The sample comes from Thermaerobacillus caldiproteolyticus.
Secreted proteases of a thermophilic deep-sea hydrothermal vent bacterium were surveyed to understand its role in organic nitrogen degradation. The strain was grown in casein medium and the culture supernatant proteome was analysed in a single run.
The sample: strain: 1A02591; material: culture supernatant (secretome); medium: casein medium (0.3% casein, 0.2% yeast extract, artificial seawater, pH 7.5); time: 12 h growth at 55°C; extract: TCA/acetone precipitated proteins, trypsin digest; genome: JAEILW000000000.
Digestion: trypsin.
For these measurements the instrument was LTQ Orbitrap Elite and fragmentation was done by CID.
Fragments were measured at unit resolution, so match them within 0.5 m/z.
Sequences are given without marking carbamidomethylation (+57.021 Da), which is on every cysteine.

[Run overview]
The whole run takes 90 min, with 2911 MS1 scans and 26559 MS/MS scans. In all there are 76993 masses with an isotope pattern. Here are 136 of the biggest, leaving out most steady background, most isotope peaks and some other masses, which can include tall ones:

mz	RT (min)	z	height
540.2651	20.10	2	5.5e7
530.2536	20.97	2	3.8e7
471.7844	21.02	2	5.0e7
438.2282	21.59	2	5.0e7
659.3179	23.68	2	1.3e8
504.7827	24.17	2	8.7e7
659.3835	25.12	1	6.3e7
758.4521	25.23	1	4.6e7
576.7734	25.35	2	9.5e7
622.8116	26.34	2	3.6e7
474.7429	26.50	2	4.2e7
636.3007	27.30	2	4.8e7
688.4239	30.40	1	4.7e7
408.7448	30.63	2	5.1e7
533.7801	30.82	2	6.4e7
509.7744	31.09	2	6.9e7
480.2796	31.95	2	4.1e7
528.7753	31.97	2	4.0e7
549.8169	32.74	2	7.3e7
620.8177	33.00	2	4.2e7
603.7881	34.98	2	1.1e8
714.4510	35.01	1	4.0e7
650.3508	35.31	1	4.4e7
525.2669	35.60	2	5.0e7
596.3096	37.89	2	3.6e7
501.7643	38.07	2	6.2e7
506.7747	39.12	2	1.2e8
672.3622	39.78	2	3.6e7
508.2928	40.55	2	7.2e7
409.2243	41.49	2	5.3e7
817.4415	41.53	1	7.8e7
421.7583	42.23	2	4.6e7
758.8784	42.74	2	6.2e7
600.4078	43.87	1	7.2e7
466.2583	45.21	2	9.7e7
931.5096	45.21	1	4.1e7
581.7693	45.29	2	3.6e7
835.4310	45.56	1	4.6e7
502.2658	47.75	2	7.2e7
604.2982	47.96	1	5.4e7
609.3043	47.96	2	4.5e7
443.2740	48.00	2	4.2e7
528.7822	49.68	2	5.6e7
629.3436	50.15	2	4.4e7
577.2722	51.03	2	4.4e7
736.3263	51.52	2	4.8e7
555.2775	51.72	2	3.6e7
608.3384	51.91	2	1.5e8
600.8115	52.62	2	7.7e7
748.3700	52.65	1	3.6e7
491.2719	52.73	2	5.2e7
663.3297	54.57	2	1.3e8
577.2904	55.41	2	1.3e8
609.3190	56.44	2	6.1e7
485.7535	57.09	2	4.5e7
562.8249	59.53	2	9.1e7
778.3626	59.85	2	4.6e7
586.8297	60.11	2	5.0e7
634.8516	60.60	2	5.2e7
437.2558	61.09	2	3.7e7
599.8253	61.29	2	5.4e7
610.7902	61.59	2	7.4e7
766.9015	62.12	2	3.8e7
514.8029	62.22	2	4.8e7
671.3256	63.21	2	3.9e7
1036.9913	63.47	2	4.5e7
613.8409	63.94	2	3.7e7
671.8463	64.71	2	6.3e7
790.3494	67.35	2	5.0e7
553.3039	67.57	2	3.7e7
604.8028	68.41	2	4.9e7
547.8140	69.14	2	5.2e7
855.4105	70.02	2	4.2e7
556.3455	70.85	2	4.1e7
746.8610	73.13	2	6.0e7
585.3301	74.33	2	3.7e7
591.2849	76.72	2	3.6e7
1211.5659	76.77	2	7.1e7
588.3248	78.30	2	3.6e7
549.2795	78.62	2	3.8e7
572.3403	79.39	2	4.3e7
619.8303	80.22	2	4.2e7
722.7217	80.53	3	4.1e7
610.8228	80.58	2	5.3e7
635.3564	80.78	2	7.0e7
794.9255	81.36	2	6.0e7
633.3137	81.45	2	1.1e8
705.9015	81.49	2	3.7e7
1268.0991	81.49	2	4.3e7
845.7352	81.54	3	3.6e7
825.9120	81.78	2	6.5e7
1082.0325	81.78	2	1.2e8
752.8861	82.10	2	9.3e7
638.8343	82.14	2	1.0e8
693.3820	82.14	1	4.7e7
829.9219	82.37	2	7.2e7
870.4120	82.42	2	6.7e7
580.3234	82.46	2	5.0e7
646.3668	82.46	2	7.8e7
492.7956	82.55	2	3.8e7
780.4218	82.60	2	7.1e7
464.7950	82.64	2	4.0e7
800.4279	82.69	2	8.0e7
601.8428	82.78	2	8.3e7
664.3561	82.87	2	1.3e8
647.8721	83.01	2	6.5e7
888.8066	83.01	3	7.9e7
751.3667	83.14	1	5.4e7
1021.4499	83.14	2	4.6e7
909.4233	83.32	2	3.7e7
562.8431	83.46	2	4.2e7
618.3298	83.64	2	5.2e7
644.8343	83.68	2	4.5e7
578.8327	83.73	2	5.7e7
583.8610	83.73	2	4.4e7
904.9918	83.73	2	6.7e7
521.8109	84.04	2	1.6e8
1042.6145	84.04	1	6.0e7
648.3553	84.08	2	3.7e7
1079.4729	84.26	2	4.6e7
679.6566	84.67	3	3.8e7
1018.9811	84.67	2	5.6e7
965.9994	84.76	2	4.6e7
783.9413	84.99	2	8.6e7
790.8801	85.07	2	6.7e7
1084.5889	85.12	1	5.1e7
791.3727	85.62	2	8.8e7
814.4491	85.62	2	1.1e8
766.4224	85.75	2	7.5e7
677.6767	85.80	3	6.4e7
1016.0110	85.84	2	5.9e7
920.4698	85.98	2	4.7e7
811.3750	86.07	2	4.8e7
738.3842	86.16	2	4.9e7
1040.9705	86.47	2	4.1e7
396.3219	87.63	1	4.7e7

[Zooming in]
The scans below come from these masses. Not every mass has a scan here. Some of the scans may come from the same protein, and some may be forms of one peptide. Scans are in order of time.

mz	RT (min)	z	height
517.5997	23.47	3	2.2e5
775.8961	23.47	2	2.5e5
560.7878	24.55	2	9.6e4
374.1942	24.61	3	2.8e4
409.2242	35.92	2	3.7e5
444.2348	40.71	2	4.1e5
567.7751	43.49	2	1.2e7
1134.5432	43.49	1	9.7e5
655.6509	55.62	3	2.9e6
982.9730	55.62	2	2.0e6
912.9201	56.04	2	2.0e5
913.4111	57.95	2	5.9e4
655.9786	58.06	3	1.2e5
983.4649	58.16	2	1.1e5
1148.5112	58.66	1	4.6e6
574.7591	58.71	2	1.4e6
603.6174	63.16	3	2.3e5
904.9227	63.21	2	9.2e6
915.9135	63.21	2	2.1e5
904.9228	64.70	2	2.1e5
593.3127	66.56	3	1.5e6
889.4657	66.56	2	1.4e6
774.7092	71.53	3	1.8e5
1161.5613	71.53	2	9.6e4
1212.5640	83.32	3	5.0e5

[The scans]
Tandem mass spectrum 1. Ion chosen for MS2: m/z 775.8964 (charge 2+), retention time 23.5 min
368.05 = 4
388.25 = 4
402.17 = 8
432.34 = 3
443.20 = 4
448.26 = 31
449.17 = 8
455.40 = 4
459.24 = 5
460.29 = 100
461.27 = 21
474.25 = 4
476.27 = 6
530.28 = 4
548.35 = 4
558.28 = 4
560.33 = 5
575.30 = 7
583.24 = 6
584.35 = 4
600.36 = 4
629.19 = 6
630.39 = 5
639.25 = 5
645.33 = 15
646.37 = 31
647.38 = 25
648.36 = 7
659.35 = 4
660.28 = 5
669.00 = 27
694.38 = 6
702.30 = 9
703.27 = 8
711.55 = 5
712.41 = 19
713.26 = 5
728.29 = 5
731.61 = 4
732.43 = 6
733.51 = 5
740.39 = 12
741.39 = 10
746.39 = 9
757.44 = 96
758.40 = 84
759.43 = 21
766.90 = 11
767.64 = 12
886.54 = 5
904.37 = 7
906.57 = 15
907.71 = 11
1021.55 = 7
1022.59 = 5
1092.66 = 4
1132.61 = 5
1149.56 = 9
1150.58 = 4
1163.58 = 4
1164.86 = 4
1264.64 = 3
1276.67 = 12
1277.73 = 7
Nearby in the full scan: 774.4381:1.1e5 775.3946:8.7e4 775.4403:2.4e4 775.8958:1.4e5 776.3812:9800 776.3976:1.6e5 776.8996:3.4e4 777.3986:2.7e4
Fragment annotation: 388.25 y3, 459.24 y4, 560.33 y5, 647.38 y6, 906.57 y8, 1021.55 y9, 1149.56 y10, 575.30 y10++, 1264.64 y11, 732.43 y13++, 402.17 b4, 530.28 b5, 645.33 b6, 904.37 b8, 1092.66 b10, 1163.58 b11, 1276.67 b12, 1132.61 y10-NH3, 766.90 precursor-H2O++, 648.36 y6 isotope, 1022.59 y9 isotope, 1150.58 y10 isotope, 1277.73 b12 isotope
Peptide call: SKADQDKMSTALQK [0.99]
Protein: Elongation factor G (fusA, A0A7V9ZAA2, Thermaerobacillus caldiproteolyticus)

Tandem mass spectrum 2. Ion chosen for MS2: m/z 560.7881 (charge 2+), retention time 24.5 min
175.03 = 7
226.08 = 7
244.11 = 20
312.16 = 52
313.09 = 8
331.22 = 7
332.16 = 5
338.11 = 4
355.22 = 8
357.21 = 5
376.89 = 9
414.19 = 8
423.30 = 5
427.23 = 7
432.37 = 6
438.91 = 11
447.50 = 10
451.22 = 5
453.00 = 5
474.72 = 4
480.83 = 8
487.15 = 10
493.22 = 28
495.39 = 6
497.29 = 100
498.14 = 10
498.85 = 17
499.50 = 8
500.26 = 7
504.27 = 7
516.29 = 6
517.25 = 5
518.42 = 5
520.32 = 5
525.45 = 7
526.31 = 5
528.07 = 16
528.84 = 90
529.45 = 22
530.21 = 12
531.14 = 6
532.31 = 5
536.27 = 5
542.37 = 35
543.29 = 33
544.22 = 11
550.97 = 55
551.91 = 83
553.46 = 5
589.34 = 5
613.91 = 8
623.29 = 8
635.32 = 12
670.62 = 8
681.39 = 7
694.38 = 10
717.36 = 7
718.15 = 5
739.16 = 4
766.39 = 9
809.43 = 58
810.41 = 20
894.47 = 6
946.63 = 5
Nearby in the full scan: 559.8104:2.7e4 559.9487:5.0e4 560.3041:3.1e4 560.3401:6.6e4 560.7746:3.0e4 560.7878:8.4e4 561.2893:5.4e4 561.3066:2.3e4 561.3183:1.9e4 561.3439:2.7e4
Fragment annotation: 175.03 y1, 312.16 y2, 427.23 y3, 635.32 y5, 766.39 y6, 894.47 y7, 504.27 y8++, 355.22 b3, 623.29 b5, 694.38 b6, 809.43 b7, 551.91 precursor-H2O++, 810.41 b7 isotope
Peptide call: ILQMHAN[Deamidated]HR [0.99]
Protein: Elongation factor G (fusA, A0A7V9ZAA2, Thermaerobacillus caldiproteolyticus)

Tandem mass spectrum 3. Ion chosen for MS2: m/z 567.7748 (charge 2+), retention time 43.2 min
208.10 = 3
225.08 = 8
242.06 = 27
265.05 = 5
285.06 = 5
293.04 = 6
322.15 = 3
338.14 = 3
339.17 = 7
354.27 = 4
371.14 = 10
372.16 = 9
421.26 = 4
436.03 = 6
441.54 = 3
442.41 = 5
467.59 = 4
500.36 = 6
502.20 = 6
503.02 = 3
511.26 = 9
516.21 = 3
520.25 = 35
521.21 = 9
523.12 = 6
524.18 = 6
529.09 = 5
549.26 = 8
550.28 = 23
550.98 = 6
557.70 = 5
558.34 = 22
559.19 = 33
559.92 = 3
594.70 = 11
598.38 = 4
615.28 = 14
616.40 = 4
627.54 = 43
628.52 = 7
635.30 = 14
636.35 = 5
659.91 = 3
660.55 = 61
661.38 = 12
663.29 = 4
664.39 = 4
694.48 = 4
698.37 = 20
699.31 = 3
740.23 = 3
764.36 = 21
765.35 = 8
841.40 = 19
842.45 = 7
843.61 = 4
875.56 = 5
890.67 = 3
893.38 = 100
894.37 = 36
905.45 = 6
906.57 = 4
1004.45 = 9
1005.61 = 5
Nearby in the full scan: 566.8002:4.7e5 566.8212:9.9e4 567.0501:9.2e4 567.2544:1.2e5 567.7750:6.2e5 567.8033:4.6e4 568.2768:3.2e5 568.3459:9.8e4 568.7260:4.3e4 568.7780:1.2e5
Fragment annotation: 322.15 y2, 520.25 y4, 635.30 y5, 764.36 y6, 893.38 y7, 511.26 y8++, 242.06 b2, 371.14 b3, 500.36 b4, 615.28 b5, 1004.45 y8-NH3, 225.08 b2-NH3, 354.27 b3-NH3, 559.19 precursor-H2O++, 521.21 y4 isotope, 616.40 b5 isotope, 636.35 y5 isotope, 765.35 y6 isotope, 894.37 y7 isotope, 1005.61 y8-NH3 isotope
Peptide call: LQEEDPTFR [0.99]
Protein: Elongation factor G (fusA, A0A7V9ZAA2, Thermaerobacillus caldiproteolyticus)

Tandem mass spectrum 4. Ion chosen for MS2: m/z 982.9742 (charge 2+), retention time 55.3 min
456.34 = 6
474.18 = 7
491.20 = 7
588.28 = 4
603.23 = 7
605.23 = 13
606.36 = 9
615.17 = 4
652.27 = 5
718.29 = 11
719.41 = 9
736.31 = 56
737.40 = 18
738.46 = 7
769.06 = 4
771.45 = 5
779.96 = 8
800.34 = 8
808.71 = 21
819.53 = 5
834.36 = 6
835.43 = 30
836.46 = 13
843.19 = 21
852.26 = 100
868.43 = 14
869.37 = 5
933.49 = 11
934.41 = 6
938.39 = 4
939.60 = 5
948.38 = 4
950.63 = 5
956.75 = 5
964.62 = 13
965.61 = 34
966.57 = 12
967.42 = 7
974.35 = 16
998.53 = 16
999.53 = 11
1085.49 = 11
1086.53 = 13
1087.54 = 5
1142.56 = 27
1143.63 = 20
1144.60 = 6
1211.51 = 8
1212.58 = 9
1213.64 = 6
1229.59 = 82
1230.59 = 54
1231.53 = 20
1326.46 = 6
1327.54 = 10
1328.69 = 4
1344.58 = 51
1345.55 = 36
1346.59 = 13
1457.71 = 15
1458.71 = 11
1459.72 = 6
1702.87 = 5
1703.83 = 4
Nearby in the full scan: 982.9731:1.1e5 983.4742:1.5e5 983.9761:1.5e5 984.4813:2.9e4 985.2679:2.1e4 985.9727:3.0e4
Fragment annotation: 605.23 y5, 835.43 y7, 998.53 y8, 1085.49 y9, 1142.56 y10, 1229.59 y11, 1344.58 y12, 1457.71 y13, 779.96 y14++, 808.71 y15++, 1702.87 y16, 852.26 y16++, 933.49 y17++, 967.42 b10, 474.18 y4-NH3, 588.28 y5-NH3, 1212.58 y11-NH3, 1327.54 y12-NH3, 603.23 b6-H2O, 718.29 b7-H2O, 736.31 b7 or y6, 836.46 y7 isotope, 999.53 y8 isotope, 1143.63 y10 isotope, 1213.64 y11-NH3 isotope, 1230.59 y11 isotope, 1328.69 y12-NH3 isotope, 1345.55 y12 isotope, 1458.71 y13 isotope, 1703.83 y16 isotope
Peptide call: VYSGTLDSGSYVMNSTKR [0.99]
Protein: Elongation factor G (fusA, A0A7V9ZAA2, Thermaerobacillus caldiproteolyticus)

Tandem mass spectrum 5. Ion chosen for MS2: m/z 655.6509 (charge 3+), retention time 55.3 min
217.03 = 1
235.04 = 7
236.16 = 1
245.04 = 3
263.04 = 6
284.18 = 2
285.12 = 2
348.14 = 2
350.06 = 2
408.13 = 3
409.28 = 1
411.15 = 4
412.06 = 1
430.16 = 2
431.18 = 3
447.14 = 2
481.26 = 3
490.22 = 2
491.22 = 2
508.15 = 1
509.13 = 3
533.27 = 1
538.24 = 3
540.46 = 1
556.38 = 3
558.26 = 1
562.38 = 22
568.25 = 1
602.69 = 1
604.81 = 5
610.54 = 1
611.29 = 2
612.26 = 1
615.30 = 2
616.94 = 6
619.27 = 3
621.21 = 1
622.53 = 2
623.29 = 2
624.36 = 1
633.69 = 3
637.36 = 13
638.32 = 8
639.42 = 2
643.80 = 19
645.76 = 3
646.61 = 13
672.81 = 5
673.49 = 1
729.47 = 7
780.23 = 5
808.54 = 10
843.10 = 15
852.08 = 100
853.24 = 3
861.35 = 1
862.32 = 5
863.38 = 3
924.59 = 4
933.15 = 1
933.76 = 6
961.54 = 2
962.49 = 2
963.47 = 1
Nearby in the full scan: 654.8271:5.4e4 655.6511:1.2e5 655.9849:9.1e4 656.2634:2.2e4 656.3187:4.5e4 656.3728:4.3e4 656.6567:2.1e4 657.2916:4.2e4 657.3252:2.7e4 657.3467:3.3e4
The same neutral mass as scan 4, in a different charge state and at about the same time. Recurring here: scan 4's y14++, y15++, y16++ and y17++.
Fragment annotation: 491.22 y4, 672.81 y12++, 780.23 y14++, 808.54 y15++, 852.08 y16++, 933.76 y17++, 263.04 b2, 843.10 y16-H2O++, 562.38 y16-H2O+++, 245.04 b2-H2O, 235.04 a2
Peptide call: VYSGTLDSGSYVMNSTKR [0.90]
Protein: Elongation factor G (fusA, A0A7V9ZAA2, Thermaerobacillus caldiproteolyticus)

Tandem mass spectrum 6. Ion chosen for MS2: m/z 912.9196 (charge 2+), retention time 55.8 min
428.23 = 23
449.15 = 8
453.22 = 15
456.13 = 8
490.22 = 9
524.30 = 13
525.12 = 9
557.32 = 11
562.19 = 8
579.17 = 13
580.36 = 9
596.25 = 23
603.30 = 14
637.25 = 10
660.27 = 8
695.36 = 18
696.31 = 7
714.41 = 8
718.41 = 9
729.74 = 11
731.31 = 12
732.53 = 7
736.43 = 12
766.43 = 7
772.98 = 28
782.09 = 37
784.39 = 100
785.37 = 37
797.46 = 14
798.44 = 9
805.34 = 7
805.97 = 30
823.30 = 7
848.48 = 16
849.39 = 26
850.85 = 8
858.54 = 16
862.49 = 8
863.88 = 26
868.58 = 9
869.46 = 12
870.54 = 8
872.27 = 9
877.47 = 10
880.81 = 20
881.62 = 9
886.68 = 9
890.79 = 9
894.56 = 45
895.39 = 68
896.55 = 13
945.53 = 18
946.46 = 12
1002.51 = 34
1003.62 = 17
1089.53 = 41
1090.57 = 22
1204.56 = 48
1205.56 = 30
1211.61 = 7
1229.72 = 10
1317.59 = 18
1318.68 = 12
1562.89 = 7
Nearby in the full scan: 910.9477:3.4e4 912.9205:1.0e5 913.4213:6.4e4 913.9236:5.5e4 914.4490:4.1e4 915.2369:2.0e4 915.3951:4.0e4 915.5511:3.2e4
Relative to scan 4, the neutral mass is about 140.11 Da lighter. Shifted by that mass: that scan's y7 to 695.36 (y6 here), y8 to 858.54 (y7 here), y9 to 945.53 (y8 here), y10 to 1002.51 (y9 here), y11 to 1089.53 (y10 here).
Fragment annotation: 449.15 y4, 596.25 y5, 695.36 y6, 858.54 y7, 945.53 y8, 1002.51 y9, 1089.53 y10, 1204.56 y11, 1317.59 y12, 1562.89 y15, 782.09 y15++, 736.43 b7, 823.30 b8, 1229.72 b12, 490.22 b5-H2O, 603.30 b6-H2O, 718.41 b7-H2O, 805.34 b8-H2O, 862.49 b9-H2O, 1211.61 b12-H2O, 696.31 y6 isotope, 946.46 y8 isotope, 1003.62 y9 isotope, 1090.57 y10 isotope, 1205.56 y11 isotope, 1318.68 y12 isotope
Peptide call: VYSGTLDSGSYVM[Oxidation]NSTK [0.99]
Protein: Elongation factor G (fusA, A0A7V9ZAA2, Thermaerobacillus caldiproteolyticus)

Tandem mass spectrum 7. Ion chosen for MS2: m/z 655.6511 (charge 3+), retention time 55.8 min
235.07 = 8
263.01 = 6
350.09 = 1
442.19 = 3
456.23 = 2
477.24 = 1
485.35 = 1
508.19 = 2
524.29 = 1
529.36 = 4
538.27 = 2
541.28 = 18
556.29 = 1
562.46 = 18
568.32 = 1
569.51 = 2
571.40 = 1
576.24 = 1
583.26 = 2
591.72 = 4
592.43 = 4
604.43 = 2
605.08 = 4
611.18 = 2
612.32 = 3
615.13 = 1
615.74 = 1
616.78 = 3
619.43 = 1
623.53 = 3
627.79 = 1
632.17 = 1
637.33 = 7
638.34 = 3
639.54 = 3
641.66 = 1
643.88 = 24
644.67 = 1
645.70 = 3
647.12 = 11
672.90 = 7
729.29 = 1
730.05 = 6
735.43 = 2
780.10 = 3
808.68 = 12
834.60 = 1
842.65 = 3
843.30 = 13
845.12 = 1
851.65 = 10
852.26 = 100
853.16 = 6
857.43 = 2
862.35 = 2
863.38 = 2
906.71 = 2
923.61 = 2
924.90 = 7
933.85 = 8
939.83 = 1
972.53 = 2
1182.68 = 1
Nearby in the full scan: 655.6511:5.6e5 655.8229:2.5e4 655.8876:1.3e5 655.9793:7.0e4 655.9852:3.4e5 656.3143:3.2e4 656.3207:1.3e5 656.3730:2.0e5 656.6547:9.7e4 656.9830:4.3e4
The same precursor as scan 5. Recurring here: that scan's b2, y12++, y14++, y15++, y16++ and y17++.
Fragment annotation: 672.90 y12++, 780.10 y14++, 808.68 y15++, 852.26 y16++, 933.85 y17++, 263.01 b2, 235.07 a2, 843.30 y16-H2O++ or y16-NH3++
Peptide call: VYSGTLDSGSYVMNSTKR [0.99]
Protein: Elongation factor G (fusA, A0A7V9ZAA2, Thermaerobacillus caldiproteolyticus)

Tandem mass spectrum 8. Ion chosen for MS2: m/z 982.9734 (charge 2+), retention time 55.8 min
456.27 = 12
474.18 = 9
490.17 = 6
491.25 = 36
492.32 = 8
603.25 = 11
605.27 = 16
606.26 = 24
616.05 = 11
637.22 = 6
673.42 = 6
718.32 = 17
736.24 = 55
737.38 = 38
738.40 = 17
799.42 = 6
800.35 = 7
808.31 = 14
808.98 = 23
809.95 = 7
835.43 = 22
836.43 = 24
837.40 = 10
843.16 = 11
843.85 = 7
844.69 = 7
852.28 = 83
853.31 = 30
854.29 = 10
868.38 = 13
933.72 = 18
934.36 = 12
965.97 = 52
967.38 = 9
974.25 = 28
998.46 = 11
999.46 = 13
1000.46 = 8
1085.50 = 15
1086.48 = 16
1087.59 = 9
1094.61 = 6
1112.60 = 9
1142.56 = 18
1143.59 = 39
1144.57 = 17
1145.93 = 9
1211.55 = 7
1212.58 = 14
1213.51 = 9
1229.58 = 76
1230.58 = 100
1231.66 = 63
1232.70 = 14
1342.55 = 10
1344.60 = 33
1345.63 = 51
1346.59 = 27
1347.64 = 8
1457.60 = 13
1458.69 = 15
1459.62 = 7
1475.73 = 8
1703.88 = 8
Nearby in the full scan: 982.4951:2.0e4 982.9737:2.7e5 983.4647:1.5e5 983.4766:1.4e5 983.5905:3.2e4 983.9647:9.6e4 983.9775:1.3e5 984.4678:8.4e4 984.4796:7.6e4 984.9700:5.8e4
The same neutral mass as scan 7, at another charge and at about the same time. The peaks in common include that scan's y15++, y16++ and y17++.
Fragment annotation: 491.25 y4, 605.27 y5, 835.43 y7, 998.46 y8, 1085.50 y9, 1142.56 y10, 1229.58 y11, 1344.60 y12, 808.31 y15++, 852.28 y16++, 933.72 y17++, 967.38 b10, 474.18 y4-NH3, 1212.58 y11-NH3, 799.42 y15-H2O++, 490.17 b5-H2O, 603.25 b6-H2O, 1342.55 b13-H2O, 718.32 b7-H2O or y6-H2O, 736.24 b7 or y6, 1457.60 y13 or b14-NH3, 974.25 precursor-H2O++, 492.32 y4 isotope, 1213.51 y11-NH3 isotope
Peptide call: VYSGTLDSGSYVMNSTKR [0.99]
Protein: Elongation factor G (fusA, A0A7V9ZAA2, Thermaerobacillus caldiproteolyticus)

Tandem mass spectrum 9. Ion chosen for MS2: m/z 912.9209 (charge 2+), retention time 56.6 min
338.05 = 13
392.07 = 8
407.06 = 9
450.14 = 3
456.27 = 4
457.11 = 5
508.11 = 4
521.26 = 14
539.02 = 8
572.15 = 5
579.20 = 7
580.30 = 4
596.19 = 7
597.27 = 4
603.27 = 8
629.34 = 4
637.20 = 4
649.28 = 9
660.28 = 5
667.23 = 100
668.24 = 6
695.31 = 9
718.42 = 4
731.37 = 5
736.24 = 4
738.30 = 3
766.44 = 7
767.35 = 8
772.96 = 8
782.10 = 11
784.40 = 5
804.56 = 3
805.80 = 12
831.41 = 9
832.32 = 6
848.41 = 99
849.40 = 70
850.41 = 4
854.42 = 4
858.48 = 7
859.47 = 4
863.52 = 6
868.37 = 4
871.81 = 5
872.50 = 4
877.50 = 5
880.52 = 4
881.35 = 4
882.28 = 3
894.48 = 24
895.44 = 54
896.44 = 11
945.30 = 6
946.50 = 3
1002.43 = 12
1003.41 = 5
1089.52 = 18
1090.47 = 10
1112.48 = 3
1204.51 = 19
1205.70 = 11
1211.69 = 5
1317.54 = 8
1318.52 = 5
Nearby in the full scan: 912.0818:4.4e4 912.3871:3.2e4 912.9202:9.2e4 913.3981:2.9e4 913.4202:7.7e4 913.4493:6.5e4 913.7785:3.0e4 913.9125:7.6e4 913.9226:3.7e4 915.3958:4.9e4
The same precursor as scan 6. Shared peaks include scan 6's y5, y6, y7, y9, y10, y11, y12 and y15++.
Fragment annotation: 596.19 y5, 695.31 y6, 858.48 y7, 1002.43 y9, 1089.52 y10, 1204.51 y11, 1317.54 y12, 738.30 y14++, 782.10 y15++, 407.06 b4, 508.11 b5, 736.24 b7, 880.52 b9, 579.20 y5-NH3, 772.96 y15-H2O++, 603.27 b6-H2O, 718.42 b7-H2O, 1112.48 b11-H2O, 580.30 y5-NH3 isotope, 597.27 y5 isotope, 859.47 y7 isotope, 1003.41 y9 isotope, 1090.47 y10 isotope, 1205.70 y11 isotope, 1318.52 y12 isotope
Peptide call: VYSGTLDSGSYVM[Oxidation]NSTK [0.99]
Protein: Elongation factor G (fusA, A0A7V9ZAA2, Thermaerobacillus caldiproteolyticus)

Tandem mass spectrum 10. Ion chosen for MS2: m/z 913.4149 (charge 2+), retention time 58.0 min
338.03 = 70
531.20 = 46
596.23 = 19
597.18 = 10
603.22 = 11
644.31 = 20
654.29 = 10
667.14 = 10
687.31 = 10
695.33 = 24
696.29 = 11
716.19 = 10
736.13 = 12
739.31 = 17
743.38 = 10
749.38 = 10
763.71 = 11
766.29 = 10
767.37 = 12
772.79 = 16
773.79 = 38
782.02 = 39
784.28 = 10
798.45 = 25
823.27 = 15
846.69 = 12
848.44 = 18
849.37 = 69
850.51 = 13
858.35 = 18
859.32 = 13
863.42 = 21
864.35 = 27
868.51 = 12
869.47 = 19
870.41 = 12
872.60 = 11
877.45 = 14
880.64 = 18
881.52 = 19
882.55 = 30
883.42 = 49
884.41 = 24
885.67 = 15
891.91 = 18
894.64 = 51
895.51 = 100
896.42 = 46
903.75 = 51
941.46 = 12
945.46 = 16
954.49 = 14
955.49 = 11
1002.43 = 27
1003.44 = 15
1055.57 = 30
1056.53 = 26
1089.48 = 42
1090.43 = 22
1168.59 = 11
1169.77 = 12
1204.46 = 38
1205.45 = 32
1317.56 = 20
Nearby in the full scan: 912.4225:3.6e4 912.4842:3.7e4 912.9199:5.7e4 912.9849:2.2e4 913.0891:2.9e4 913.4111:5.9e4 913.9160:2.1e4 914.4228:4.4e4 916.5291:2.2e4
Fragment annotation: 596.23 y5, 695.33 y6, 858.35 y7, 945.46 y8, 1002.43 y9, 1089.48 y10, 1204.46 y11, 1317.56 y12, 782.02 y15++, 863.42 y16++, 823.27 b8, 603.22 b6-H2O or y11++, 903.75 precursor-H2O++, 696.29 y6 isotope, 859.32 y7 isotope, 1003.44 y9 isotope, 1090.43 y10 isotope, 1205.45 y11 isotope
Peptide call: VYSGTLDSGSYVM[Oxidation]NSTK isolated at M+1 [0.65]
Protein: Elongation factor G (fusA, A0A7V9ZAA2, Thermaerobacillus caldiproteolyticus), if the peptide is right

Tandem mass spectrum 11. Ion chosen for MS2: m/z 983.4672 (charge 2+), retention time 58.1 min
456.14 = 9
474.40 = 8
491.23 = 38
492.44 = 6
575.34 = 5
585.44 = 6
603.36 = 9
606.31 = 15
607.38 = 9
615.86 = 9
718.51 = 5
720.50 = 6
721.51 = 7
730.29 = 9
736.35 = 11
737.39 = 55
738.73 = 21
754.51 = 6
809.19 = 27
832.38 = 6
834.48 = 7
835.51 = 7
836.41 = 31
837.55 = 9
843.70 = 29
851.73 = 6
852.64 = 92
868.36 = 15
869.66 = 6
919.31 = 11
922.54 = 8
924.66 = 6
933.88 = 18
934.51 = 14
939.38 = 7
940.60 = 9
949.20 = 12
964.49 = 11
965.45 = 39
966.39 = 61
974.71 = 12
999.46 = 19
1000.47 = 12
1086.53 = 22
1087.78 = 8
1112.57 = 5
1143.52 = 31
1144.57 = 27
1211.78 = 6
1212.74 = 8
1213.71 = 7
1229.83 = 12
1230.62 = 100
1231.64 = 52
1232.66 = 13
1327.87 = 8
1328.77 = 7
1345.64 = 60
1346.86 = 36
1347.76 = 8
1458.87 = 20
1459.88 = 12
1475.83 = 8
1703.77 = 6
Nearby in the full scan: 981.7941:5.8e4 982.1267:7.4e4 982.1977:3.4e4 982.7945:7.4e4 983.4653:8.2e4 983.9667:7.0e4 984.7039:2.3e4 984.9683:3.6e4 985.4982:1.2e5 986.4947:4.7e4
Against scan 4, the neutral mass is about 0.99 Da heavier. Shared peaks include that scan's y15++, y16++ and y17++.
Fragment annotation: 491.23 y4, 606.31 y5, 737.39 y6, 836.41 y7, 999.46 y8, 1086.53 y9, 1143.52 y10, 1230.62 y11, 615.86 y11++, 1345.64 y12, 1458.87 y13, 809.19 y15++, 1703.77 y16, 852.64 y16++, 933.88 y17++, 736.35 b7, 474.40 y4-NH3, 603.36 b6-H2O, 1112.57 b11-H2O, 939.38 a10, 974.71 precursor-H2O++, 837.55 y7 isotope, 1000.47 y8 isotope, 1144.57 y10 isotope, 1231.64 y11 isotope, 1459.88 y13 isotope
Peptide call: VYSGTLDSGSYVMN[Deamidated]STKR [0.98]
Protein: Elongation factor G (fusA, A0A7V9ZAA2, Thermaerobacillus caldiproteolyticus)

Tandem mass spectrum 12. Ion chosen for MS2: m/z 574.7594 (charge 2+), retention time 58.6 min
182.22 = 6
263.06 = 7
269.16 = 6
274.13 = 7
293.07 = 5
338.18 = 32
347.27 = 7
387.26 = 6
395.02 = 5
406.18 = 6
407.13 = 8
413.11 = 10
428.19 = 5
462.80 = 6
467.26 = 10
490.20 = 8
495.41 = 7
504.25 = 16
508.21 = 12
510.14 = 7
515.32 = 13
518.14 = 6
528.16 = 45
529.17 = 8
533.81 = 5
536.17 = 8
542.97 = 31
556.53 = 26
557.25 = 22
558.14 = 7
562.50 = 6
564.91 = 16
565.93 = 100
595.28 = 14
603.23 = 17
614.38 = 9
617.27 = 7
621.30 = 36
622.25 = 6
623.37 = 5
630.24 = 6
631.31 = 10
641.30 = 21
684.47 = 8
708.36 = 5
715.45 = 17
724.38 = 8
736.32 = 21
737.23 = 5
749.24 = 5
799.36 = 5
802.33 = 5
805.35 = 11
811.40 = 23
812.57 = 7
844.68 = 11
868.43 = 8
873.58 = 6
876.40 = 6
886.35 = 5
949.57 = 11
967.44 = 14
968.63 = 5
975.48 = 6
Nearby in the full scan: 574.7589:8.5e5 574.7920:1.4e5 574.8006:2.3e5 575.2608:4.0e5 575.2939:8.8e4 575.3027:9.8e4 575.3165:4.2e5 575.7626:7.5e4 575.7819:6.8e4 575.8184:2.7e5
Against scan 8, this peptide measures about 816.43 Da lighter. The peaks in common include scan 8's b10. Shifted by that mass: scan 8's y9 to 269.16 (y2 here), y11 to 413.11 (y4 here), y12 to 528.16 (y5 here).
Fragment annotation: 269.16 y2, 413.11 y4, 528.16 y5, 641.30 y6, 799.36 y8, 886.35 y9, 263.06 b2, 407.13 b4, 508.21 b5, 621.30 b6, 736.32 b7, 967.44 b10, 510.14 y5-H2O, 724.38 y7-H2O, 868.43 y9-H2O, 490.20 b5-H2O, 603.23 b6-H2O, 805.35 b8-H2O, 708.36 a7, 565.93 precursor-H2O++, 529.17 y5 isotope, 622.25 b6 isotope, 737.23 b7 isotope, 968.63 b10 isotope
Peptide call: VYSGTLDSGSY [0.99]
Protein: Elongation factor G (fusA, A0A7V9ZAA2, Thermaerobacillus caldiproteolyticus)

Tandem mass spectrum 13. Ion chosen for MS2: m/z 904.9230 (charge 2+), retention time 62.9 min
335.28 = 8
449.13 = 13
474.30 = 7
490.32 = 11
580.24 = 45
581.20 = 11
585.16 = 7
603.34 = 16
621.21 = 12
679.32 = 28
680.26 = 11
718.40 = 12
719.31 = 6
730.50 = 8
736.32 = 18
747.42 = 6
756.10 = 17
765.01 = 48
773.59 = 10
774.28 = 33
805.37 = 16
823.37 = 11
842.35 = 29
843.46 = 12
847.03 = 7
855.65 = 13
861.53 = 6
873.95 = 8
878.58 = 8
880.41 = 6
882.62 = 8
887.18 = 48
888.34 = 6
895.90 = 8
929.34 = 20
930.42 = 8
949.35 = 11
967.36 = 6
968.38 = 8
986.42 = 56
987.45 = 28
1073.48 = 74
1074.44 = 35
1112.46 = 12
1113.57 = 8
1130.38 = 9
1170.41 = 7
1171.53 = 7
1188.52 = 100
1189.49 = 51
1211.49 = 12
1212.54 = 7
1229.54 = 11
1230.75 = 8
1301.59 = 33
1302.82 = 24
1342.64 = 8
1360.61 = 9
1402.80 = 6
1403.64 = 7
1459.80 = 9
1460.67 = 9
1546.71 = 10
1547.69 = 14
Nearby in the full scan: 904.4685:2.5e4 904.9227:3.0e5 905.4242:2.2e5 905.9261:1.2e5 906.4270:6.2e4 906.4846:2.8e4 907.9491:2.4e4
Relative to scan 6, the neutral mass is about 15.99 Da lighter. Shared peaks include scan 6's b7, b8, b12 and y4. Shifted by that mass: that scan's y5 to 580.24, y6 to 679.32, y7 to 842.35, y8 to 929.34, y9 to 986.42.
Fragment annotation: 335.28 y3, 449.13 y4, 580.24 y5, 679.32 y6, 842.35 y7, 929.34 y8, 986.42 y9, 1073.48 y10, 1188.52 y11, 1301.59 y12, 1402.80 y13, 1459.80 y14, 730.50 y14++, 1546.71 y15, 774.28 y15++, 855.65 y16++, 621.21 b6, 736.32 b7, 823.37 b8, 880.41 b9, 967.36 b10, 1130.38 b11, 1229.54 b12, 1360.61 b13, 968.38 y9-H2O, 1170.41 y11-H2O, 765.01 y15-H2O++, 490.32 b5-H2O, 603.34 b6-H2O, 718.40 b7-H2O, 805.37 b8-H2O, 949.35 b10-H2O, 1112.46 b11-H2O, 1211.49 b12-H2O, 1342.64 b13-H2O, 895.90 precursor-H2O++, 581.20 y5 isotope, 680.26 y6 isotope, 843.46 y7 isotope, 930.42 y8 isotope, 987.45 y9 isotope, 1074.44 y10 isotope, 1113.57 b11-H2O isotope, 1189.49 y11 isotope, 1460.67 y14 isotope
Peptide call: VYSGTLDSGSYVMNSTK [0.99]
Protein: Elongation factor G (fusA, A0A7V9ZAA2, Thermaerobacillus caldiproteolyticus)

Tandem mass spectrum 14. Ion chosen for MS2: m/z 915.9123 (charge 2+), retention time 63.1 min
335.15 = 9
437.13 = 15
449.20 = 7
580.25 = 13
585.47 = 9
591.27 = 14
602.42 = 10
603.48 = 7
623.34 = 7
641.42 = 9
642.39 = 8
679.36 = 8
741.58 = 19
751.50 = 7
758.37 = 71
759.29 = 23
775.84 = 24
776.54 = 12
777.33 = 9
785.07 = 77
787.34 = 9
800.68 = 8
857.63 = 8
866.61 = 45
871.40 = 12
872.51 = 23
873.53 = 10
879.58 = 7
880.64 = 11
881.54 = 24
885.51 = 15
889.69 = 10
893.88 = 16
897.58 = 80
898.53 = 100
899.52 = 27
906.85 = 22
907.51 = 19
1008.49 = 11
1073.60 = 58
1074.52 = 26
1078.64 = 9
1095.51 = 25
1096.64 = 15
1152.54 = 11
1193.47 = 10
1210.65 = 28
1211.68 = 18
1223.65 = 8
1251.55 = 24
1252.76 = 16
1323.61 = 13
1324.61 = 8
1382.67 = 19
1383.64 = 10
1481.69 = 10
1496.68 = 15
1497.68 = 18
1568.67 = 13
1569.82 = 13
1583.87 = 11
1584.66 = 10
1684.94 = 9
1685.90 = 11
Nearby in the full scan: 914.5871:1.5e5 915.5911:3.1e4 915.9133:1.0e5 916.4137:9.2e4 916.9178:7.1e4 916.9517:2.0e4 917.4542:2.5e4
Compared with scan 13, the neutral mass is about 21.98 Da heavier. Shared peaks include scan 13's y3, y4, y5, y6 and y10. Shifted by that mass: that scan's b7 to 758.37, b11 to 1152.54, b12 to 1251.55, b13 to 1382.67, y11 to 1210.65.
Fragment annotation: 335.15 y3, 449.20 y4, 580.25 y5, 679.36 y6, 1073.60 y10, 1210.65 y11, 1323.61 y12, 1481.69 y14, 741.58 y14++, 1568.67 y15, 785.07 y15++, 866.61 y16++, 758.37 b7, 1152.54 b11, 1251.55 b12, 1382.67 b13, 1496.68 b14, 1583.87 b15, 857.63 y16-H2O++, 1223.65 a12, 906.85 precursor-H2O++, 759.29 b7 isotope, 1074.52 y10 isotope, 1211.68 y11 isotope, 1324.61 y12 isotope, 1383.64 b13 isotope, 1569.82 y15 isotope
Peptide call: VYSGTLDSGSYVMNSTK plus a sodium ion in place of a proton (+21.982 Da), site not determined [0.90]
Protein: Elongation factor G (fusA, A0A7V9ZAA2, Thermaerobacillus caldiproteolyticus)

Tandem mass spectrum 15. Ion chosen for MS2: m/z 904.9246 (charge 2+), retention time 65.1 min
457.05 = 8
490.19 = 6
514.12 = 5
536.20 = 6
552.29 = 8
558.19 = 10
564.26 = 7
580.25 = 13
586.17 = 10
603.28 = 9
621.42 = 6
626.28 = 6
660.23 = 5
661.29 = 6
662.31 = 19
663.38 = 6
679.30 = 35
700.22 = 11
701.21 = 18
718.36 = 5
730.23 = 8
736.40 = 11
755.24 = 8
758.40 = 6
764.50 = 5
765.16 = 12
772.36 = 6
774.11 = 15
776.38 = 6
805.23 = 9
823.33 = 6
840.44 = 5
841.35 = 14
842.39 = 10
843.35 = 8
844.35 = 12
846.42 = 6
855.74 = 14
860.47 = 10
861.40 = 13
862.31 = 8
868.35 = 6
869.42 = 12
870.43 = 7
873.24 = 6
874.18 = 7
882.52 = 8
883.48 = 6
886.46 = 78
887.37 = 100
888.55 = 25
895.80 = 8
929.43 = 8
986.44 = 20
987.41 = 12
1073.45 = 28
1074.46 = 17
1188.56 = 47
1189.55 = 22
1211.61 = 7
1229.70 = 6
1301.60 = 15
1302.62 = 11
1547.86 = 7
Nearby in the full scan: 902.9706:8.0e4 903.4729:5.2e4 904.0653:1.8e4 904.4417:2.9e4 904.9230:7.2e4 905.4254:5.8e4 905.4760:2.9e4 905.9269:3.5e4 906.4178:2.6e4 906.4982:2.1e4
The same precursor as scan 13, but 2 min later. Recurring here: scan 13's y7, y8, y9, y10, y11, y12, y14++ and y15++.
Fragment annotation: 580.25 y5, 679.30 y6, 842.39 y7, 929.43 y8, 986.44 y9, 1073.45 y10, 1188.56 y11, 1301.60 y12, 730.23 y14++, 774.11 y15++, 621.42 b6, 736.40 b7, 823.33 b8, 1229.70 b12, 661.29 y6-H2O, 662.31 y6-NH3, 846.42 y16-H2O++, 490.19 b5-H2O, 603.28 b6-H2O, 718.36 b7-H2O, 1211.61 b12-H2O, 895.80 precursor-H2O++, 663.38 y6-NH3 isotope, 987.41 y9 isotope, 1074.46 y10 isotope, 1189.55 y11 isotope, 1302.62 y12 isotope
Peptide call: VYSGTLDSGSYVMNSTK [0.99]
Protein: Elongation factor G (fusA, A0A7V9ZAA2, Thermaerobacillus caldiproteolyticus)

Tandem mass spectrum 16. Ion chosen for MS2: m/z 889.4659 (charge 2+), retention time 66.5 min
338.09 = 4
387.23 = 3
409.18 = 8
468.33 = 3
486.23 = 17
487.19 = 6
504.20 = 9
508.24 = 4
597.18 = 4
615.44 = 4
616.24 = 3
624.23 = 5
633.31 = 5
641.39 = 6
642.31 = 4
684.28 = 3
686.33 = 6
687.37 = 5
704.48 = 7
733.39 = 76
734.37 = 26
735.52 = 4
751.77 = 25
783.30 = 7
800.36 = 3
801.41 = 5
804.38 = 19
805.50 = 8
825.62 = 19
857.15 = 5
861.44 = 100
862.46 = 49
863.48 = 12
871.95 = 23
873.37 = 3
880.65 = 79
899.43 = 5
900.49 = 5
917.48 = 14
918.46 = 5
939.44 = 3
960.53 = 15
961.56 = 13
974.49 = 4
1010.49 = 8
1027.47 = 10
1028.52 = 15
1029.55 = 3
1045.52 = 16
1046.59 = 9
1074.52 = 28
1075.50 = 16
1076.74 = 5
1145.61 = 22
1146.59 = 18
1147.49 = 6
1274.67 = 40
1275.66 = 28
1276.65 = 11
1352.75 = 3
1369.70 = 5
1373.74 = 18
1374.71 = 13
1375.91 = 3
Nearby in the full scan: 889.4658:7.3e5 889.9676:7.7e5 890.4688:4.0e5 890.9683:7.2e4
Fragment annotation: 338.09 y2, 409.18 y3, 508.24 y4, 733.39 y6, 804.38 y7, 861.44 y8, 960.53 y9, 1074.52 y10, 1145.61 y11, 1274.67 y12, 1373.74 y13, 504.20 b4, 633.31 b5, 704.48 b6, 917.48 b8, 974.49 b9, 1045.52 b10, 1369.70 b13, 387.23 b3-H2O, 486.23 b4-H2O, 615.44 b5-H2O, 686.33 b6-H2O, 800.36 b7-H2O, 801.41 b7-NH3, 899.43 b8-H2O, 1027.47 b10-H2O, 1028.52 b10-NH3, 1352.75 b13-NH3, 880.65 precursor-H2O++, 734.37 y6 isotope, 805.50 y7 isotope, 862.46 y8 isotope, 918.46 b8 isotope, 1029.55 b10-NH3 isotope, 1046.59 b10 isotope, 1075.50 y10 isotope, 1146.59 y11 isotope, 1275.66 y12 isotope, 1374.71 y13 isotope
Peptide call: EFKVEANVGAPQVAYR [0.99]
Protein: Elongation factor G (fusA, A0A7V9ZAA2, Thermaerobacillus caldiproteolyticus)

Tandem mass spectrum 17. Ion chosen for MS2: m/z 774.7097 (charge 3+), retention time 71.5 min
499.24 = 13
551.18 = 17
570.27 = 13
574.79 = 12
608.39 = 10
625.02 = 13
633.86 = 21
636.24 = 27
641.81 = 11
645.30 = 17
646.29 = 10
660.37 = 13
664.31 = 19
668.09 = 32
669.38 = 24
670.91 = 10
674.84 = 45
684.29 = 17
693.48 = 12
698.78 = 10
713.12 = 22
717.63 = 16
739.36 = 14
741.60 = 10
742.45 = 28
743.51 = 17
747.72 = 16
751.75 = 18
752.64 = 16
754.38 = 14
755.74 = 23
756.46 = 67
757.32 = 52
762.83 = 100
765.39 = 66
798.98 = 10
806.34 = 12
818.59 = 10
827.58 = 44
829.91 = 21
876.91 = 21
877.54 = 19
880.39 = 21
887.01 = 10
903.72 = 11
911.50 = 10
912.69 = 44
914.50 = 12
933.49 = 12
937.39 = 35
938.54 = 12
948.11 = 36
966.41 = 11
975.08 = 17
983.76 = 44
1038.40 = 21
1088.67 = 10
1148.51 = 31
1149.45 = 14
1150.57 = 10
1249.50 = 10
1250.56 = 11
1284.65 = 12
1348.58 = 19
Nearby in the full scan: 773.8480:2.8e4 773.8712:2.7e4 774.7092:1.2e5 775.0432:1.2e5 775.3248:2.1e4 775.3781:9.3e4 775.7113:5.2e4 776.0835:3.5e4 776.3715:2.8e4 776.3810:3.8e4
Fragment annotation: 551.18 y4, 664.31 y5, 765.39 y6, 880.39 y7, 937.39 y8, 1038.40 y9, 742.45 y13++, 798.98 y14++, 827.58 y15++, 876.91 y16++, 912.69 y17++, 948.11 y18++, 983.76 y19++, 499.24 b6, 570.27 b7, 669.38 b8, 1284.65 b14, 693.48 b15++, 829.91 b18++, 966.41 b20++, 633.86 b14-H2O++, 1088.67 b22++ or y21-H2O++, 938.54 y8 isotope
Peptide call: AGDIAAAVGLKDTTTGDTLCDEK [0.99]
Protein: Elongation factor G (fusA, A0A7V9ZAA2, Thermaerobacillus caldiproteolyticus)

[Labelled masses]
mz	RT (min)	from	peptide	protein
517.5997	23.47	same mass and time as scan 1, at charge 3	SKADQDKMSTALQK	fusA
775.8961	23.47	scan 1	SKADQDKMSTALQK	fusA
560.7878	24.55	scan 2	ILQMHAN[Deamidated]HR	fusA
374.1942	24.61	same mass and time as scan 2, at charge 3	ILQMHAN[Deamidated]HR	fusA
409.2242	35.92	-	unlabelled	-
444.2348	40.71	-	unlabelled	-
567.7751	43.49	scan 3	LQEEDPTFR	fusA
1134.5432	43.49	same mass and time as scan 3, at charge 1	LQEEDPTFR	fusA
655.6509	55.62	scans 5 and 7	VYSGTLDSGSYVMNSTKR	fusA
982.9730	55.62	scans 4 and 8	VYSGTLDSGSYVMNSTKR	fusA
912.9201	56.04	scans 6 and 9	VYSGTLDSGSYVM[Oxidation]NSTK	fusA
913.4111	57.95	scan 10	VYSGTLDSGSYVM[Oxidation]NSTK isolated at M+1 (uncertain)	fusA, if the peptide is right
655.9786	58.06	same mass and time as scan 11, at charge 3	VYSGTLDSGSYVMN[Deamidated]STKR	fusA
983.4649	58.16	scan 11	VYSGTLDSGSYVMN[Deamidated]STKR	fusA
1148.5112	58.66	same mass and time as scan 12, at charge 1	VYSGTLDSGSY	fusA
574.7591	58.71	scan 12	VYSGTLDSGSY	fusA
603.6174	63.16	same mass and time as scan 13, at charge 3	VYSGTLDSGSYVMNSTK	fusA
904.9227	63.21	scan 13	VYSGTLDSGSYVMNSTK	fusA
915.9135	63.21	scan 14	VYSGTLDSGSYVMNSTK with a sodium ion in place of a proton (+21.982 Da); the site is not settled	fusA
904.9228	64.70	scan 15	VYSGTLDSGSYVMNSTK	fusA
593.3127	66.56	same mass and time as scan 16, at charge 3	EFKVEANVGAPQVAYR	fusA
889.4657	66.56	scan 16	EFKVEANVGAPQVAYR	fusA
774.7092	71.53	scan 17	AGDIAAAVGLKDTTTGDTLCDEK	fusA
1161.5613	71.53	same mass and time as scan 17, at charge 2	AGDIAAAVGLKDTTTGDTLCDEK	fusA
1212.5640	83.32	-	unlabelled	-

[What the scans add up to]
- Scans 1, 2, 3, 4, 5, 6, 7, 8, 9, 11, 12, 13, 14, 15, 16 and 17: 8 peptides of Elongation factor G (fusA, A0A7V9ZAA2, Thermaerobacillus caldiproteolyticus). These scans cover residues 329-346, 354-362, 370-392, 415-437 and 467-482 of its 692 residues. Scan 10 may belong here too.